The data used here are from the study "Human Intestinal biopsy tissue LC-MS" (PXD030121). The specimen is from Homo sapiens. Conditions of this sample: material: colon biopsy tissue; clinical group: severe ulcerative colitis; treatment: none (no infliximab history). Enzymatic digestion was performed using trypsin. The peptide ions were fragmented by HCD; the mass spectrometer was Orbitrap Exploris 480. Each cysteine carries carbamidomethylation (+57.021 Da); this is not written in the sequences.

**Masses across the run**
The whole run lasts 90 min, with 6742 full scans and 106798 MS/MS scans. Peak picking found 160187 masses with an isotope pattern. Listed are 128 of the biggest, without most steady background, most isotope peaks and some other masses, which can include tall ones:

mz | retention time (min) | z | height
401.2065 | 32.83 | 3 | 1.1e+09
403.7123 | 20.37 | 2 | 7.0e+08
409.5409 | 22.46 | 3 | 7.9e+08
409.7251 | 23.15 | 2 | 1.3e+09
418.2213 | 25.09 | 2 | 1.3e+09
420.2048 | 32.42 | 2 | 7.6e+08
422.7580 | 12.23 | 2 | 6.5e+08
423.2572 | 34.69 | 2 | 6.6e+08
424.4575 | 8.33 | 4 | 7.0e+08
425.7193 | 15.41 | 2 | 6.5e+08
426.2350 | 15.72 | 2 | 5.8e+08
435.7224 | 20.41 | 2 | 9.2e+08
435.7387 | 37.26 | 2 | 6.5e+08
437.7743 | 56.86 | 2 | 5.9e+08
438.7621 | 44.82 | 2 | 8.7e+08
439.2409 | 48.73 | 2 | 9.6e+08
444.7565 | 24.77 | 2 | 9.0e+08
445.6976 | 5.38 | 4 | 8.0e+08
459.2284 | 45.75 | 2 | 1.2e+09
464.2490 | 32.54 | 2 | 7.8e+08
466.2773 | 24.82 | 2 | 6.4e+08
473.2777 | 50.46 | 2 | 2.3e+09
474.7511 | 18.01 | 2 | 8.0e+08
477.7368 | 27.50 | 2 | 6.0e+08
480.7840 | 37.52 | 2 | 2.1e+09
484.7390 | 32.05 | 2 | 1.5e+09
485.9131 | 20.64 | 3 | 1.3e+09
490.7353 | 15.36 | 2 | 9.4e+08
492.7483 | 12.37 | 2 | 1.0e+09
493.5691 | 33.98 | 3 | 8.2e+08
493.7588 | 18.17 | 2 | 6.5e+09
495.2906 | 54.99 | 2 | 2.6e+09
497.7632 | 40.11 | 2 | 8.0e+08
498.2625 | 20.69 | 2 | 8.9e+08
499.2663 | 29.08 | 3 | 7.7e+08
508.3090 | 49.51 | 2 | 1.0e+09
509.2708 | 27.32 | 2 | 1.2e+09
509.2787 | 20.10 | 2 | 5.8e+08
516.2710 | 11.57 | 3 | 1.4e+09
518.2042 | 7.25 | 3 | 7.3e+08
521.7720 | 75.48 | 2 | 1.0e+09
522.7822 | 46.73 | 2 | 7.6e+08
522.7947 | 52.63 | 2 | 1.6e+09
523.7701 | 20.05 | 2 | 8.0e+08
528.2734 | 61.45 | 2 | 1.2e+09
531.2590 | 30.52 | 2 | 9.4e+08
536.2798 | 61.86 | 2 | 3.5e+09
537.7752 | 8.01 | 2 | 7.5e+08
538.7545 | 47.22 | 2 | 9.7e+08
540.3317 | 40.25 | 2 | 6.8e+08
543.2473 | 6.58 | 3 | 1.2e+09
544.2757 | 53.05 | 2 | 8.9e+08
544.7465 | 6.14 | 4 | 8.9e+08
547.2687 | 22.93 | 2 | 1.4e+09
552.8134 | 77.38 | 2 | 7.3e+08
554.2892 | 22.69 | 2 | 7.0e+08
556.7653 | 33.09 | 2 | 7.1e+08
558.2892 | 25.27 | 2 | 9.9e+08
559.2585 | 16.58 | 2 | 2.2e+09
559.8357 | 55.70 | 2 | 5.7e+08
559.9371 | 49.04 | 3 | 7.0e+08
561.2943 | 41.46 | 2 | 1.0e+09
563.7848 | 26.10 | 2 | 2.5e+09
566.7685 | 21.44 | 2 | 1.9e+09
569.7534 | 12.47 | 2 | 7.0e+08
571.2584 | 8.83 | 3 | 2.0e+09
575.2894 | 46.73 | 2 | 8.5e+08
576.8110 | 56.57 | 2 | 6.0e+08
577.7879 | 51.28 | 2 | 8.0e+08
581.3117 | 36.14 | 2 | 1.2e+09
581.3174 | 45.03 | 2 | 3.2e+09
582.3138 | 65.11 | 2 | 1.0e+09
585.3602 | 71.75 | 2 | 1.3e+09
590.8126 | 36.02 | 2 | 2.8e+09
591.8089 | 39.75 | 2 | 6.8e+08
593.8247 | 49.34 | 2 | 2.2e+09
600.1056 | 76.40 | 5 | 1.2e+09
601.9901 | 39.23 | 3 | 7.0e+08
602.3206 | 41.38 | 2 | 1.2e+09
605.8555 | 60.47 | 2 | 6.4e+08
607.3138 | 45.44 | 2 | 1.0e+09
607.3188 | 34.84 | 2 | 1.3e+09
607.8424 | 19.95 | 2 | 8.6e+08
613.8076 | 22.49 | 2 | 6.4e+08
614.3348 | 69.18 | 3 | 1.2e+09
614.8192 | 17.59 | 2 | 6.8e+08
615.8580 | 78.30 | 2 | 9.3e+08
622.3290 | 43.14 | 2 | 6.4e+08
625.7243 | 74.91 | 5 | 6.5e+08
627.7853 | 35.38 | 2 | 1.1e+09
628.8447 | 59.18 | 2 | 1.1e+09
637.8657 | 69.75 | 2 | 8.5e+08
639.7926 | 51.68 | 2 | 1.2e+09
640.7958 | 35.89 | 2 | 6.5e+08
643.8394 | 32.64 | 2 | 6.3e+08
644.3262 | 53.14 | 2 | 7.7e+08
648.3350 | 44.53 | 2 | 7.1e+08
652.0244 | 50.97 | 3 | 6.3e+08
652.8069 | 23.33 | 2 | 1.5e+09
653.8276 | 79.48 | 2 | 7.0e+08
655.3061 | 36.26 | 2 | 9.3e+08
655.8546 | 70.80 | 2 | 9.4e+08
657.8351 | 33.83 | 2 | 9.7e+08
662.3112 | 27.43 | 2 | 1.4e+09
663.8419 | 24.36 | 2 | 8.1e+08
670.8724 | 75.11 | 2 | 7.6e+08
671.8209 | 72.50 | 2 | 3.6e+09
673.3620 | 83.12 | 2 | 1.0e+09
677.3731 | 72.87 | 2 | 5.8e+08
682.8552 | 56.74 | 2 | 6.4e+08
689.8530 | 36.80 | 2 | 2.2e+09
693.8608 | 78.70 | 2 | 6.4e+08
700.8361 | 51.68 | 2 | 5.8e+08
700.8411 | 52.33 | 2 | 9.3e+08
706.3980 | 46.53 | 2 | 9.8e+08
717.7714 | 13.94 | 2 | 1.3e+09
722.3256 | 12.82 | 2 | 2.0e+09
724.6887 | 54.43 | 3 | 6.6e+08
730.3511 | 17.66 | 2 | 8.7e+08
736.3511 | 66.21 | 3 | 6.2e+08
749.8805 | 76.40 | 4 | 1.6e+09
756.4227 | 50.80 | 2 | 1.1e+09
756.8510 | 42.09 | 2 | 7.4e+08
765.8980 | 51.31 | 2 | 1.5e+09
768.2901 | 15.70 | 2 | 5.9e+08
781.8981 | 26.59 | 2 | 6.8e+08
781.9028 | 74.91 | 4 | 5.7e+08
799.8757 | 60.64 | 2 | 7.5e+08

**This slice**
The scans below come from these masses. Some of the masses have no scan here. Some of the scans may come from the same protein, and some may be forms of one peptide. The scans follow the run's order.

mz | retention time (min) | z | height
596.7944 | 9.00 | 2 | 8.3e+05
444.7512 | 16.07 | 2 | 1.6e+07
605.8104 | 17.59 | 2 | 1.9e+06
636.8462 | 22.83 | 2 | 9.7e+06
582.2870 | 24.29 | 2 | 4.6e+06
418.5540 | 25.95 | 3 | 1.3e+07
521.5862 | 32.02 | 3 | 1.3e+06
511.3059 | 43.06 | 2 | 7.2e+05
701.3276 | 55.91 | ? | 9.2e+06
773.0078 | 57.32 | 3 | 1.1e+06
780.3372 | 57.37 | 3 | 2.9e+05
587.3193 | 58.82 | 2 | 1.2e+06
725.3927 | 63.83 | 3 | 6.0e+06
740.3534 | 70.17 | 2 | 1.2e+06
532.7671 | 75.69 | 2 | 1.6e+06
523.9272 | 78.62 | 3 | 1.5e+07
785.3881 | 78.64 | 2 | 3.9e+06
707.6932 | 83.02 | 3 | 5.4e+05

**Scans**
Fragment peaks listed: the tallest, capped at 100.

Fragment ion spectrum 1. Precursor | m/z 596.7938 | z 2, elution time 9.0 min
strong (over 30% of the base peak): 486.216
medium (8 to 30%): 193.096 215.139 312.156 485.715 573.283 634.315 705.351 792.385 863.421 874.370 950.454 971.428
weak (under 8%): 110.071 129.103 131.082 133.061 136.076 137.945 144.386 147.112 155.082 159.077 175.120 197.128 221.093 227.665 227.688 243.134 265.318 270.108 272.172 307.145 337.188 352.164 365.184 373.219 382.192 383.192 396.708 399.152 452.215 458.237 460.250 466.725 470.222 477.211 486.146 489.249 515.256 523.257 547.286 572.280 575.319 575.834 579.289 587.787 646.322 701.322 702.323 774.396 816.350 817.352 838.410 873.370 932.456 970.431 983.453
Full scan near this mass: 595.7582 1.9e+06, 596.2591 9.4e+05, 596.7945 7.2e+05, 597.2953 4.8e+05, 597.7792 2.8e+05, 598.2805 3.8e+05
Candidate peptides:
1. ELSASASSSTPR, high
Identified fragments: y1 175.12, a2 215.14, b2 243.13, y2 272.17, b3-H2O 312.16, y3 373.22, b4-H2O 383.19, y4 460.25, y10-H2O++ 466.73, b5-H2O 470.22, y5 547.29, precursor-H2O++ 587.79, y6 634.32, y7 705.35, y8 792.39, y9 863.42, y10-H2O 932.46, y10 950.45
Another precursor seems to contribute: GYPGDEGGPGER (2+, m/z 595.76): b2 221.09, y4 458.24, y5 515.26, y6 572.28, y7 701.32, y8 816.35, y9 873.37

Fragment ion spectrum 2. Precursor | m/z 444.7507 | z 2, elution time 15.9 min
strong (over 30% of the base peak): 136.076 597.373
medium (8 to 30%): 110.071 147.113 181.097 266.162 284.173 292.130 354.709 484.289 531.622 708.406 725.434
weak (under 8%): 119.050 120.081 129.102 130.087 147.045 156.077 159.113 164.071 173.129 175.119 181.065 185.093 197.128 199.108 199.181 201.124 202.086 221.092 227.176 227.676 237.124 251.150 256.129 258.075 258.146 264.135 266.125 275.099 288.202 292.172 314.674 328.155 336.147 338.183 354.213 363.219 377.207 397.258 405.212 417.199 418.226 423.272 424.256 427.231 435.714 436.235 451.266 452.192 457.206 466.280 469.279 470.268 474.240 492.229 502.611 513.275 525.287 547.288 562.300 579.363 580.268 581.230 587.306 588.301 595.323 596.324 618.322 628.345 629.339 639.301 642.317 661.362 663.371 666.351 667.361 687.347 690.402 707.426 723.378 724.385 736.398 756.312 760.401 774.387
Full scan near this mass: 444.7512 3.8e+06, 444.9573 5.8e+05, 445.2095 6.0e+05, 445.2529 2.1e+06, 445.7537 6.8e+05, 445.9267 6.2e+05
Candidate peptides:
1. YQLSIHK, high
Identified fragments: imm. H 110.07, y1-H2O 129.10, y1-NH3 130.09, imm. Y 136.08, y1 147.11, internal LS-CO 173.13, internal LS 201.12, internal IH 251.15, a2 264.14, y2-H2O 266.16, y2 284.17, b2 292.13, internal SIH 338.18, y6-H2O++ 354.21, y6-NH3++ 354.71, y6++ 363.22, y3 397.26, b3 405.21, precursor-NH3++ 436.24, internal LSIH 451.27, y4-H2O 466.28, b4-H2O 474.24, y4 484.29, y5-H2O 579.36, b5-NH3 588.30, y5 597.37, y6-H2O 707.43, y6-NH3 708.41, b6-H2O 724.39, y6 725.43

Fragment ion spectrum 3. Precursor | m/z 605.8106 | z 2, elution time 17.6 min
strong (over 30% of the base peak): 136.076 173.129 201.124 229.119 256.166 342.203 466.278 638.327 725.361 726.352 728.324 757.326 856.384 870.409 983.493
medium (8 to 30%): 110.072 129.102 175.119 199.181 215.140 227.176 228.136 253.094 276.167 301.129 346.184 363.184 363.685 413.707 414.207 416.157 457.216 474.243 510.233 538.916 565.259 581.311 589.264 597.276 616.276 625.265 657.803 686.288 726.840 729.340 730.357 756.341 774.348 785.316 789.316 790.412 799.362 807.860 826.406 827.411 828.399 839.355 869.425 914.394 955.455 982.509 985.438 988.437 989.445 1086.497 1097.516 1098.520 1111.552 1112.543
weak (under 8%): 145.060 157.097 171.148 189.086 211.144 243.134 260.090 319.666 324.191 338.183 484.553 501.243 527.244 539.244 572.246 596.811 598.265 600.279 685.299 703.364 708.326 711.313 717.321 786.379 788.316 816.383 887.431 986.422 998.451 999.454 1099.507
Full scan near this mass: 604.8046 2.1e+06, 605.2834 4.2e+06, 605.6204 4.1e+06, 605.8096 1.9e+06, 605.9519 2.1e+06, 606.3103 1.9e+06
Candidate peptides:
1. VGVVQYSSDTR, high
Identified fragments: a2 129.10, imm. Y 136.08, b2 157.10, y1 175.12, b3 256.17, y2 276.17, y5 565.26, y6 728.32, y7-NH3 839.36, y7 856.38, y8 955.46, y10 1111.55
Another precursor seems to contribute: SLYHDISGDTSGDYRK (3+, m/z 605.28): b2 201.12, y3 466.28, b5 616.28, y5 638.33, y6 725.36, y7 826.41, b9 988.44, y9 998.45

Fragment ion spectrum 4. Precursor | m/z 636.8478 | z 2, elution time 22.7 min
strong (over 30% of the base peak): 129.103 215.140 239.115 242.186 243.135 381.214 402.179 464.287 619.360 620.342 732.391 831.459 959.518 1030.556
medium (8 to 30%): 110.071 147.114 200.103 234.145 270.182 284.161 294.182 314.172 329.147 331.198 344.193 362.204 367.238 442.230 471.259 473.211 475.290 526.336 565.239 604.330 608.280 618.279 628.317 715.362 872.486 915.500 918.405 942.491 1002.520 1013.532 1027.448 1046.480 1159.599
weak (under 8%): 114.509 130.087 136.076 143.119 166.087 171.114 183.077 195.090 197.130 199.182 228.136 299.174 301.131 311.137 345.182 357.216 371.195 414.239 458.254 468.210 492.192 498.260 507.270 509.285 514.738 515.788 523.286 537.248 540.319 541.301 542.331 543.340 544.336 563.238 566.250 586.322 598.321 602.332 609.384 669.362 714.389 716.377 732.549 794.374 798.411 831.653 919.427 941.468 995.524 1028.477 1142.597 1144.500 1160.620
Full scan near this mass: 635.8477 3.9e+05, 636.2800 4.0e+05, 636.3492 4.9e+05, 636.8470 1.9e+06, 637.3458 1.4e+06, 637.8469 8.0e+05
Candidate peptides:
1. LEAQVQELQSK, high
Identified fragments: y1-H2O 129.10, y1-NH3 130.09, y1 147.11, internal AQ 200.10, a2 215.14, internal QV 228.14, y2 234.15, b2 243.14, internal AQV 299.17, internal EAQ-H2O 311.14, b3 314.17, internal EAQ 329.15, y3-H2O 344.19, y3-NH3 345.18, y3 362.20, internal QEL 371.20, a4 414.24, b4 442.23, y8-H2O++ 471.26, y4 475.29, y9-NH3++ 507.27, b5-H2O 523.29, b5 541.30, y5-H2O 586.32, y5 604.33, b6 669.36, y6-NH3 715.36, y6 732.39, y7 831.46, y8-NH3 942.49, y8 959.52, y9-NH3 1013.53, y9 1030.56, y10 1159.60

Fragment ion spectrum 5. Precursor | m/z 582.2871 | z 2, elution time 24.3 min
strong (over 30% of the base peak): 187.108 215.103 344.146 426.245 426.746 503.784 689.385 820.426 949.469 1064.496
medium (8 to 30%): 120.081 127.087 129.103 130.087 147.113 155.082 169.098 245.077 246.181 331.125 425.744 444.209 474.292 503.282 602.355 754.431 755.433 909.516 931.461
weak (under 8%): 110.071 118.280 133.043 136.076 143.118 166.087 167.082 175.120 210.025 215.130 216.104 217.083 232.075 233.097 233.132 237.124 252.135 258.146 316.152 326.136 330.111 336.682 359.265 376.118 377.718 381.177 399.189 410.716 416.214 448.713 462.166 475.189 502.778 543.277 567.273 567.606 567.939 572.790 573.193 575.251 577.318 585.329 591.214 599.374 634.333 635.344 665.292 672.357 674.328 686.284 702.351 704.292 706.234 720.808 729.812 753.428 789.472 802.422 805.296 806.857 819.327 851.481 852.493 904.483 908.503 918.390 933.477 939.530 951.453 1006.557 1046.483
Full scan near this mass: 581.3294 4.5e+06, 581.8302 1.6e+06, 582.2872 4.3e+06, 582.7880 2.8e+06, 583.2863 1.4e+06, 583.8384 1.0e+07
Candidate peptides:
1. VDEMSQDIVK, high
Identified fragments: y1-H2O 129.10, y1-NH3 130.09, y1 147.11, a2 187.11, b2 215.10, internal DE-CO 217.08, internal DE 245.08, y2 246.18, a3 316.15, b3-H2O 326.14, internal SQD 331.13, y6-NH3++ 336.68, b3 344.15, y3 359.27, internal DEM 376.12, y7++ 410.72, internal SQDI 444.21, internal MSQD 462.17, y4 474.29, b4 475.19, y5-NH3 585.33, y5 602.36, y6-NH3 672.36, y6 689.39, y7-H2O 802.42, y7 820.43, b8 918.39, y8-H2O 931.46, y8 949.47, y9-H2O 1046.48, y9 1064.50

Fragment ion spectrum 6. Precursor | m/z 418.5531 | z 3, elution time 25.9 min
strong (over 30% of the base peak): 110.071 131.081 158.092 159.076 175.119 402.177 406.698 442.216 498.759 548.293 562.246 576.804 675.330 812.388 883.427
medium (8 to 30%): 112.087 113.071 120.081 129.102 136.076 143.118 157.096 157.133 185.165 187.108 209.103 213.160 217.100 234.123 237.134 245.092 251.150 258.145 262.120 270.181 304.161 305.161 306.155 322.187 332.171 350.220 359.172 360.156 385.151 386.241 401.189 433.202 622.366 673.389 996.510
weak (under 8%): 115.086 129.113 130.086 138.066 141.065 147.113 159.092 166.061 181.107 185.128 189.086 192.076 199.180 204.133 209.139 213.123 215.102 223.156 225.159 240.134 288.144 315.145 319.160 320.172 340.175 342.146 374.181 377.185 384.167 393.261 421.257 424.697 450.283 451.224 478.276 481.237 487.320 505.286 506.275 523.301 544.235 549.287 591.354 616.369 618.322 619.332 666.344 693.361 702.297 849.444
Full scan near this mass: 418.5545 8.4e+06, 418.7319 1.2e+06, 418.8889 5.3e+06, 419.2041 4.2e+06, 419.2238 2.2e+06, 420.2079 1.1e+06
Candidate peptides:
1. TGVLAHLEEER, high
Identified fragments: imm. H 110.07, imm. R-NH3 112.09, internal GV-CO 129.10, imm. R 129.11, a2 131.08, b2-H2O 141.07, internal GV 157.10, internal LA-CO 157.13, y1-NH3 158.09, b2 159.08, y1 175.12, internal AH-CO 181.11, internal LA 185.13, internal VL-CO 185.17, internal AH 209.10, internal VL 213.16, internal HL-CO 223.16, b3-H2O 240.13, internal HL 251.15, b3 258.15, internal GVL 270.18, y2 304.16, internal LAH 322.19, y6++ 406.70, internal VLAH 421.26, y3 433.20, y7++ 442.22, y8++ 498.76, y4-H2O 544.24, y9++ 548.29, y4 562.25, y10++ 576.80, y5 675.33, y6 812.39, y7 883.43, y8 996.51

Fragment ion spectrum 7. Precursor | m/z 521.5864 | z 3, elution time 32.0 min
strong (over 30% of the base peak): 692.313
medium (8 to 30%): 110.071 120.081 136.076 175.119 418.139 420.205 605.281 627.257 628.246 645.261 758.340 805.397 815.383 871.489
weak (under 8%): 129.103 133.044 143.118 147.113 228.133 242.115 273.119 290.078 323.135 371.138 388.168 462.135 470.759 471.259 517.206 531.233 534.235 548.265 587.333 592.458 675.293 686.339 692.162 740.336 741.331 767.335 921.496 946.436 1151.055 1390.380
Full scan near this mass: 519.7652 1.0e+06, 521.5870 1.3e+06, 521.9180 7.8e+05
Candidate peptides:
1. QVCEQLISGQMNR, high
Identified fragments: imm. C(cam) 133.04, y1 175.12, b2 228.13, internal SGQ 273.12, internal CE 290.08, b3-NH3 371.14, b3 388.17, internal CEQ 418.14, y3 420.21, b4 517.21, y4-NH3 531.23, y4 548.27, y5 605.28, b5-H2O 627.26, b5-NH3 628.25, b5 645.26, y6-NH3 675.29, y6 692.31, b6-H2O 740.34, b6-NH3 741.33, b6 758.34, y7 805.40

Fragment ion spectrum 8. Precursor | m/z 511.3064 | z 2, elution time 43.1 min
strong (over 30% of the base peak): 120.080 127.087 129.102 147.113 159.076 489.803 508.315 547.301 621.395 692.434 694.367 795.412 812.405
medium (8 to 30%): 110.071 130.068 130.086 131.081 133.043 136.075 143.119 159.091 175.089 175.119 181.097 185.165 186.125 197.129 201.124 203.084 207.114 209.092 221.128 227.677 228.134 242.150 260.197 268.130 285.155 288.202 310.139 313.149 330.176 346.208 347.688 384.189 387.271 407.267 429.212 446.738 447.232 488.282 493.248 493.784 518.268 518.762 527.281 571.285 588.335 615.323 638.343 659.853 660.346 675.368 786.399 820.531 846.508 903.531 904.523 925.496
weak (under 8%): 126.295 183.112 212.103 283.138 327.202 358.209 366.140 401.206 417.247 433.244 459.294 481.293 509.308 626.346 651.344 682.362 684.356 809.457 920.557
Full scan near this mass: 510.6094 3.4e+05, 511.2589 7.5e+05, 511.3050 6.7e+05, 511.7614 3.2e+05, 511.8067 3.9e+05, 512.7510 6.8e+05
Candidate peptides:
1. TGK[+43.0058]ALTFIK, fairly high
Identified fragments: imm. F 120.08, y1-H2O 129.10, y1-NH3 130.09, a2 131.08, y1 147.11, b2 159.08, y2 260.20, b3-NH3 313.15, b3 330.18, b4-NH3 384.19, y3 407.27, internal ALTF 433.24, y4 508.32, y5 621.40, y6 692.43, y7-NH3 846.51, y8-NH3 903.53, y8 920.56

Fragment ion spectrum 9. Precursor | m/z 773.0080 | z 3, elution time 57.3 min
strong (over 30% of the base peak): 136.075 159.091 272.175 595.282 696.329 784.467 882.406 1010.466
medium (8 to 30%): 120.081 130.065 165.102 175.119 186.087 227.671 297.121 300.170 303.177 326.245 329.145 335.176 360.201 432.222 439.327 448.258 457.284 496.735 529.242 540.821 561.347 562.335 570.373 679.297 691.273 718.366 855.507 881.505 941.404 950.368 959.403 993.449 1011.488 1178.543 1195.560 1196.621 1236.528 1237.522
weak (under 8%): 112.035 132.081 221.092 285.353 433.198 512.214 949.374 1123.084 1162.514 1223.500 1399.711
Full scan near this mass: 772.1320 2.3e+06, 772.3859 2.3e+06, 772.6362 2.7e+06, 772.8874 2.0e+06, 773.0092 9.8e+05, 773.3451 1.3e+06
Candidate peptides:
1. WINDVEDSYGQQWTYEQR, high
Identified fragments: imm. Y 136.08, imm. W 159.09, y1 175.12, internal GQ 186.09, internal YG 221.09, a2 272.18, b2 300.17, y2 303.18, internal NDV 329.15, y3 432.22, y6-NH3++ 433.20, y7-H2O++ 496.74, b4-NH3 512.21, b4 529.24, y4 595.28, y5-NH3 679.30, y5 696.33, y6 882.41, b8-H2O 941.40, b8 959.40, y7-NH3 993.45, y7 1010.47

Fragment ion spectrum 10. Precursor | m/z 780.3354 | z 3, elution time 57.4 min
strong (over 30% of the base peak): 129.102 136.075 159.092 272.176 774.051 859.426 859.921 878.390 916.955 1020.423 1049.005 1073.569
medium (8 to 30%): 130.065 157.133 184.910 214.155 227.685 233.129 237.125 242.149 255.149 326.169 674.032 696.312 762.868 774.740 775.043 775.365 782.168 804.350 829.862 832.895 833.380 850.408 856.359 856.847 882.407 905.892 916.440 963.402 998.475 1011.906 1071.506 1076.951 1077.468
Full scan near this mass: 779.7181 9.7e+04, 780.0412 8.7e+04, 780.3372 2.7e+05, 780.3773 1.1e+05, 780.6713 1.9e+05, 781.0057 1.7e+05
Candidate peptides:
1. WINDVEDSYGQQWTYEQR and a sodium ion in place of a proton (+21.982 Da), position not fixed by the fragments, very low
Identified fragments: imm. Y 136.08, imm. W 159.09, a2 272.18, y13++ 856.36, y6 882.41, y14++ 905.89, y15++ 963.40, y16-NH3++ 1011.91, y16++ 1020.42, y17++ 1076.95

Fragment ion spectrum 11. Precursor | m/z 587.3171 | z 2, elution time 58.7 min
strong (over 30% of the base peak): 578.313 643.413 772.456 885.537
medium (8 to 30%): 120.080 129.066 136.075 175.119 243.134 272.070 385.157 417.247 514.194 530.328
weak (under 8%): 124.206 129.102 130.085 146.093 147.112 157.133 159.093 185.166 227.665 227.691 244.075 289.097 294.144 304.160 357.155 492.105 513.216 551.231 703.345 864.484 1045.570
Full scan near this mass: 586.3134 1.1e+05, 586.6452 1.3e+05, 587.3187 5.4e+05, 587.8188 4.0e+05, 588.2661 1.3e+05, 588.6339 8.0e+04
Candidate peptides:
1. QCLELLLER, high
Identified fragments: y1 175.12, internal LE 243.13, b2-NH3 272.07, b2 289.10, y2 304.16, b3-NH3 385.16, y3 417.25, b4-H2O 513.22, b4-NH3 514.19, y4 530.33, precursor-H2O++ 578.31, y5 643.41, y6 772.46, y7 885.54, y8 1045.57

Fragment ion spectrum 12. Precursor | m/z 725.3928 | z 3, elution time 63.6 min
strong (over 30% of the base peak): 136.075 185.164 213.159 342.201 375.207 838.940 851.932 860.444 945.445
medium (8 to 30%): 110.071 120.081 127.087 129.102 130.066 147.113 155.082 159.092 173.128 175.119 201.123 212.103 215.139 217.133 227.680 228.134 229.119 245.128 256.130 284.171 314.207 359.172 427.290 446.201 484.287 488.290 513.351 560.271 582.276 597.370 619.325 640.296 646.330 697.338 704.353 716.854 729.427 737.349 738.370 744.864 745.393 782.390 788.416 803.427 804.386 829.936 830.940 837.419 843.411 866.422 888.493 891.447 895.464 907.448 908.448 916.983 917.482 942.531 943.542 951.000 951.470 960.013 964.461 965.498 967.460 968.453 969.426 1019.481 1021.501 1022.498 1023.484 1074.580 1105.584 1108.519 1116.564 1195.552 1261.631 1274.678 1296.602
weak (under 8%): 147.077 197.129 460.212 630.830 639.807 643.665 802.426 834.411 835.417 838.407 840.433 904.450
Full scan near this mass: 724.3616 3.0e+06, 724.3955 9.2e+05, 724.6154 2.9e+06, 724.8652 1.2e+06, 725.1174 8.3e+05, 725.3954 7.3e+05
Relative to scan 2, the neutral mass is about 1285.67 Da heavier. Recurring here: scan 2's y1, y2, y4 and y5.
Candidate peptides:
1. IVEIPFNSTNK[+43.0058]YQLSIHK, medium
Identified fragments: imm. H 110.07, imm. F 120.08, y1-H2O 129.10, imm. Y 136.08, y1 147.11, a2 185.16, b2 213.16, y2 284.17, a3 314.21, b3 342.20, internal PFN 359.17, internal PFNS 446.20, y4 484.29, y5 597.37, b12-NH3++ 716.85, y14-NH3++ 851.93, y14++ 860.44, y7 888.49, y15++ 916.98, y15++ M+1 917.48, y10 1274.68

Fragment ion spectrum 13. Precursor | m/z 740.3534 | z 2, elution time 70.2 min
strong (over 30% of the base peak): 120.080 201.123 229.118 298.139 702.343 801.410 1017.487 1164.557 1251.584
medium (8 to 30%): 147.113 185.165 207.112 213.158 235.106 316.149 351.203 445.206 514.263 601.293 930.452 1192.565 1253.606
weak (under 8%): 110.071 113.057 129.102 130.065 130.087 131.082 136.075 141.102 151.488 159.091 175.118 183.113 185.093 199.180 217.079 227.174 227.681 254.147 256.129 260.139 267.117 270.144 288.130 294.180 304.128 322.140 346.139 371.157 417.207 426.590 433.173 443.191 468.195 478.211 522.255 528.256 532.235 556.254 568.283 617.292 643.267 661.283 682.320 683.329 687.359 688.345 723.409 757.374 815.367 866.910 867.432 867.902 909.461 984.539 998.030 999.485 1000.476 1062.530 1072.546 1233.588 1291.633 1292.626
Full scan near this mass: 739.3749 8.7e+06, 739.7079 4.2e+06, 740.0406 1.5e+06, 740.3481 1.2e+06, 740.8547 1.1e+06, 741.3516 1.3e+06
Candidate peptides:
1. DLSFSEVTSYGFK, high
Identified fragments: imm. F 120.08, y1-H2O 129.10, y1-NH3 130.09, imm. Y 136.08, y1 147.11, a2 201.12, internal SF-CO 207.11, internal SE 217.08, b2 229.12, internal SF 235.11, y2 294.18, b3-H2O 298.14, internal SFS-H2O 304.13, b3 316.15, internal SFS 322.14, y3 351.20, b4-H2O 445.21, y4 514.26, b5-H2O 532.24, y5 601.29, y11-H2O++ 617.29, b6-H2O 661.28, y6 702.34, y7 801.41, y8 930.45, y9-H2O 999.49, y9 1017.49, y10 1164.56, y11 1251.58

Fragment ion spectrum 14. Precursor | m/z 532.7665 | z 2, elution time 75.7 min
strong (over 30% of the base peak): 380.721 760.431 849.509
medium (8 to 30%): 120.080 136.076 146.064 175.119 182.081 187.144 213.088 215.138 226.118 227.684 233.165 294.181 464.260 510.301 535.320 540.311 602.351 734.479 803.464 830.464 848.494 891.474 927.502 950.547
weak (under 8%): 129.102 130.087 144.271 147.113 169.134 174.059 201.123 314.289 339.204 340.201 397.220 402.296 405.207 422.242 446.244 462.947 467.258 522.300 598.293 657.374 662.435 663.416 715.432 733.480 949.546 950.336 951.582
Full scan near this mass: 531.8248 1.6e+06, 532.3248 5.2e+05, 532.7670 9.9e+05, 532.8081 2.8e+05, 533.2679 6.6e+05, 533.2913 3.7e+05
Candidate peptides:
1. [+42.0106]-MMPQLQFK, high
Identified fragments: imm. F 120.08, y1-H2O 129.10, y1-NH3 130.09, a1 146.06, y1 147.11, b1 174.06, y2 294.18, internal PQL 339.20, y6++ 380.72, y3-NH3 405.21, y3 422.24, y7++ 446.24, internal PQLQ 467.26, y4 535.32, y6 760.43, y7 891.47

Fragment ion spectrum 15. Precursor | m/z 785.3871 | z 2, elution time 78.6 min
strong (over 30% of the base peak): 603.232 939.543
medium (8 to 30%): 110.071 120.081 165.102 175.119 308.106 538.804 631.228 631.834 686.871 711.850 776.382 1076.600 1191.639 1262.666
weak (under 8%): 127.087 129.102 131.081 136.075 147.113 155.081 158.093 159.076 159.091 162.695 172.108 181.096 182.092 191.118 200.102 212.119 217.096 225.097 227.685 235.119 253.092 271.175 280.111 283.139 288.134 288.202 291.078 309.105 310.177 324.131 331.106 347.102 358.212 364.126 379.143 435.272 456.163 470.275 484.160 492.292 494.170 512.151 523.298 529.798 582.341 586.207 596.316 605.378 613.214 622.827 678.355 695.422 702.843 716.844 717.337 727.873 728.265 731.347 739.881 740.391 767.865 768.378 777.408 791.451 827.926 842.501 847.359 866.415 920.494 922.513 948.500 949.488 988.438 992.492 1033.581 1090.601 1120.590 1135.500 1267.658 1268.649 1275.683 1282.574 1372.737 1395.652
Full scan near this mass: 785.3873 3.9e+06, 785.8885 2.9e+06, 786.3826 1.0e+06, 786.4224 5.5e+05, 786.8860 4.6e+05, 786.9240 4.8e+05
Candidate peptides:
1. FCADHPFLFFIR, high
Identified fragments: imm. H 110.07, imm. F 120.08, y1-NH3 158.09, y1 175.12, internal DH-CO 225.10, internal HP 235.12, internal DH 253.09, y2-NH3 271.18, a2 280.11, y2 288.20, b2 308.11, internal ADH 324.13, internal CAD 347.10, internal PFL 358.21, b3 379.14, y3 435.27, y7++ 470.28, internal CADH 484.16, b4 494.17, y8++ 538.80, y4 582.34, y9++ 596.32, a5 603.23, b5-H2O 613.21, y10-H2O++ 622.83, b5 631.23, y10++ 631.83, y5 695.42, y11-H2O++ 702.84, y11++ 711.85, precursor-H2O++ 776.38, y7-NH3 922.51, y7 939.54, b8 988.44, y8 1076.60, b9 1135.50, y9 1191.64, y10 1262.67, b10 1282.57, b11 1395.65

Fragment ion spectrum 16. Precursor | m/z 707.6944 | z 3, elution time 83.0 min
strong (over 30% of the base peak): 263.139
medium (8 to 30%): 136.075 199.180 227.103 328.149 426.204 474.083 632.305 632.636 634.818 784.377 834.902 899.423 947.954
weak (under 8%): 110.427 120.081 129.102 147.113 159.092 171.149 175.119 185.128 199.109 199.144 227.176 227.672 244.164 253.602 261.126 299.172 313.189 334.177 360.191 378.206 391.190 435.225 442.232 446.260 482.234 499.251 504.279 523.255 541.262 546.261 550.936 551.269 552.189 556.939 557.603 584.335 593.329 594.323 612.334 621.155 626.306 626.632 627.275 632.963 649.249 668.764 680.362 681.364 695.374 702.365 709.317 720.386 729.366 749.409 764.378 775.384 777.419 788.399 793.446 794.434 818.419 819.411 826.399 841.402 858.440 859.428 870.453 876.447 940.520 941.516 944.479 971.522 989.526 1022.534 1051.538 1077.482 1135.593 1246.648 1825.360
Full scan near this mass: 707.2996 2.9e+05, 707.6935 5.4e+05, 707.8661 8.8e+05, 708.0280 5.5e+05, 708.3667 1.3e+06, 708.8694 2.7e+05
Candidate peptides:
1. LLPETPSDPFAIWQITDR plus a sodium ion in place of a proton (+21.982 Da), site not determined, fairly high
Identified fragments: imm. F 120.08, imm. W 159.09, y1 175.12, a2 199.18, b2 227.18, internal PET 328.15, y3 391.19, y4 504.28, y16+++ 632.31, y16+++ M+1 632.64, b7-H2O 720.39, y13-H2O++ 775.38, y13++ 784.38, y6 818.42, y14-NH3++ 826.40, y14++ 834.90, y15++ 899.42, y16++ 947.95, y10 1246.65

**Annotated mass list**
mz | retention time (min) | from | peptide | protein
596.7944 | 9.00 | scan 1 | ELSASASSSTPR | BICDL2
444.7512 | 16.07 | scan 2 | YQLSIHK | ATP1A1
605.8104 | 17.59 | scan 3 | VGVVQYSSDTR | COL12A1
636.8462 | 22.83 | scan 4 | LEAQVQELQSK | MYH11
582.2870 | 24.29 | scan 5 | VDEMSQDIVK | EIF3H
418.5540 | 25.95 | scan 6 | TGVLAHLEEER | MYH11
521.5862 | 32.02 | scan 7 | QVCEQLISGQMNR | COL12A1
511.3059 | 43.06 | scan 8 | TGK[+43.0058]ALTFIK | COL12A1
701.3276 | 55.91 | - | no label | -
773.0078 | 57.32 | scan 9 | WINDVEDSYGQQWTYEQR | ATP1A1
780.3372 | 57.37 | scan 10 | WINDVEDSYGQQWTYEQR with a sodium ion in place of a proton (+21.982 Da) (unlocalised) (only a guess) | ATP1A1, if the peptide is right
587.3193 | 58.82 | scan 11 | QCLELLLER | ANKRD44
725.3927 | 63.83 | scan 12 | IVEIPFNSTNK[+43.0058]YQLSIHK (uncertain) | ATP1A1, if the peptide is right
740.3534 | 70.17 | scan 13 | DLSFSEVTSYGFK | COL12A1
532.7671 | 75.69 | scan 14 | [+42.0106]-MMPQLQFK | PSTPIP1
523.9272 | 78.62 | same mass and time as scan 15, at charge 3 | FCADHPFLFFIR | SERPINB9 (or a close relative)
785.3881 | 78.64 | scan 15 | FCADHPFLFFIR | SERPINB9 (or a close relative)
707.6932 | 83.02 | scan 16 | LLPETPSDPFAIWQITDR + a sodium ion in place of a proton (+21.982 Da) (site open) | COL12A1

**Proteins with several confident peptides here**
- Scans 2 and 9: 2 peptides of Sodium/potassium-transporting ATPase subunit alpha-1 (ATP1A1, P05023). These scans cover residues 488-494 and 894-911 of its 1023 residues. Scans 10 and 12 may belong here too.
- Scans 3, 7, 8, 13 and 16: 5 peptides of Collagen alpha-1(XII) chain (COL12A1, Q99715). These scans cover residues 179-189, 637-649, 2403-2411, 2585-2602 and 2910-2922 of its 3063 residues.
- Scans 4 and 6: 2 peptides of Myosin-11 (MYH11, P35749). These scans cover residues 772-782 and 1257-1267 of its 1972 residues.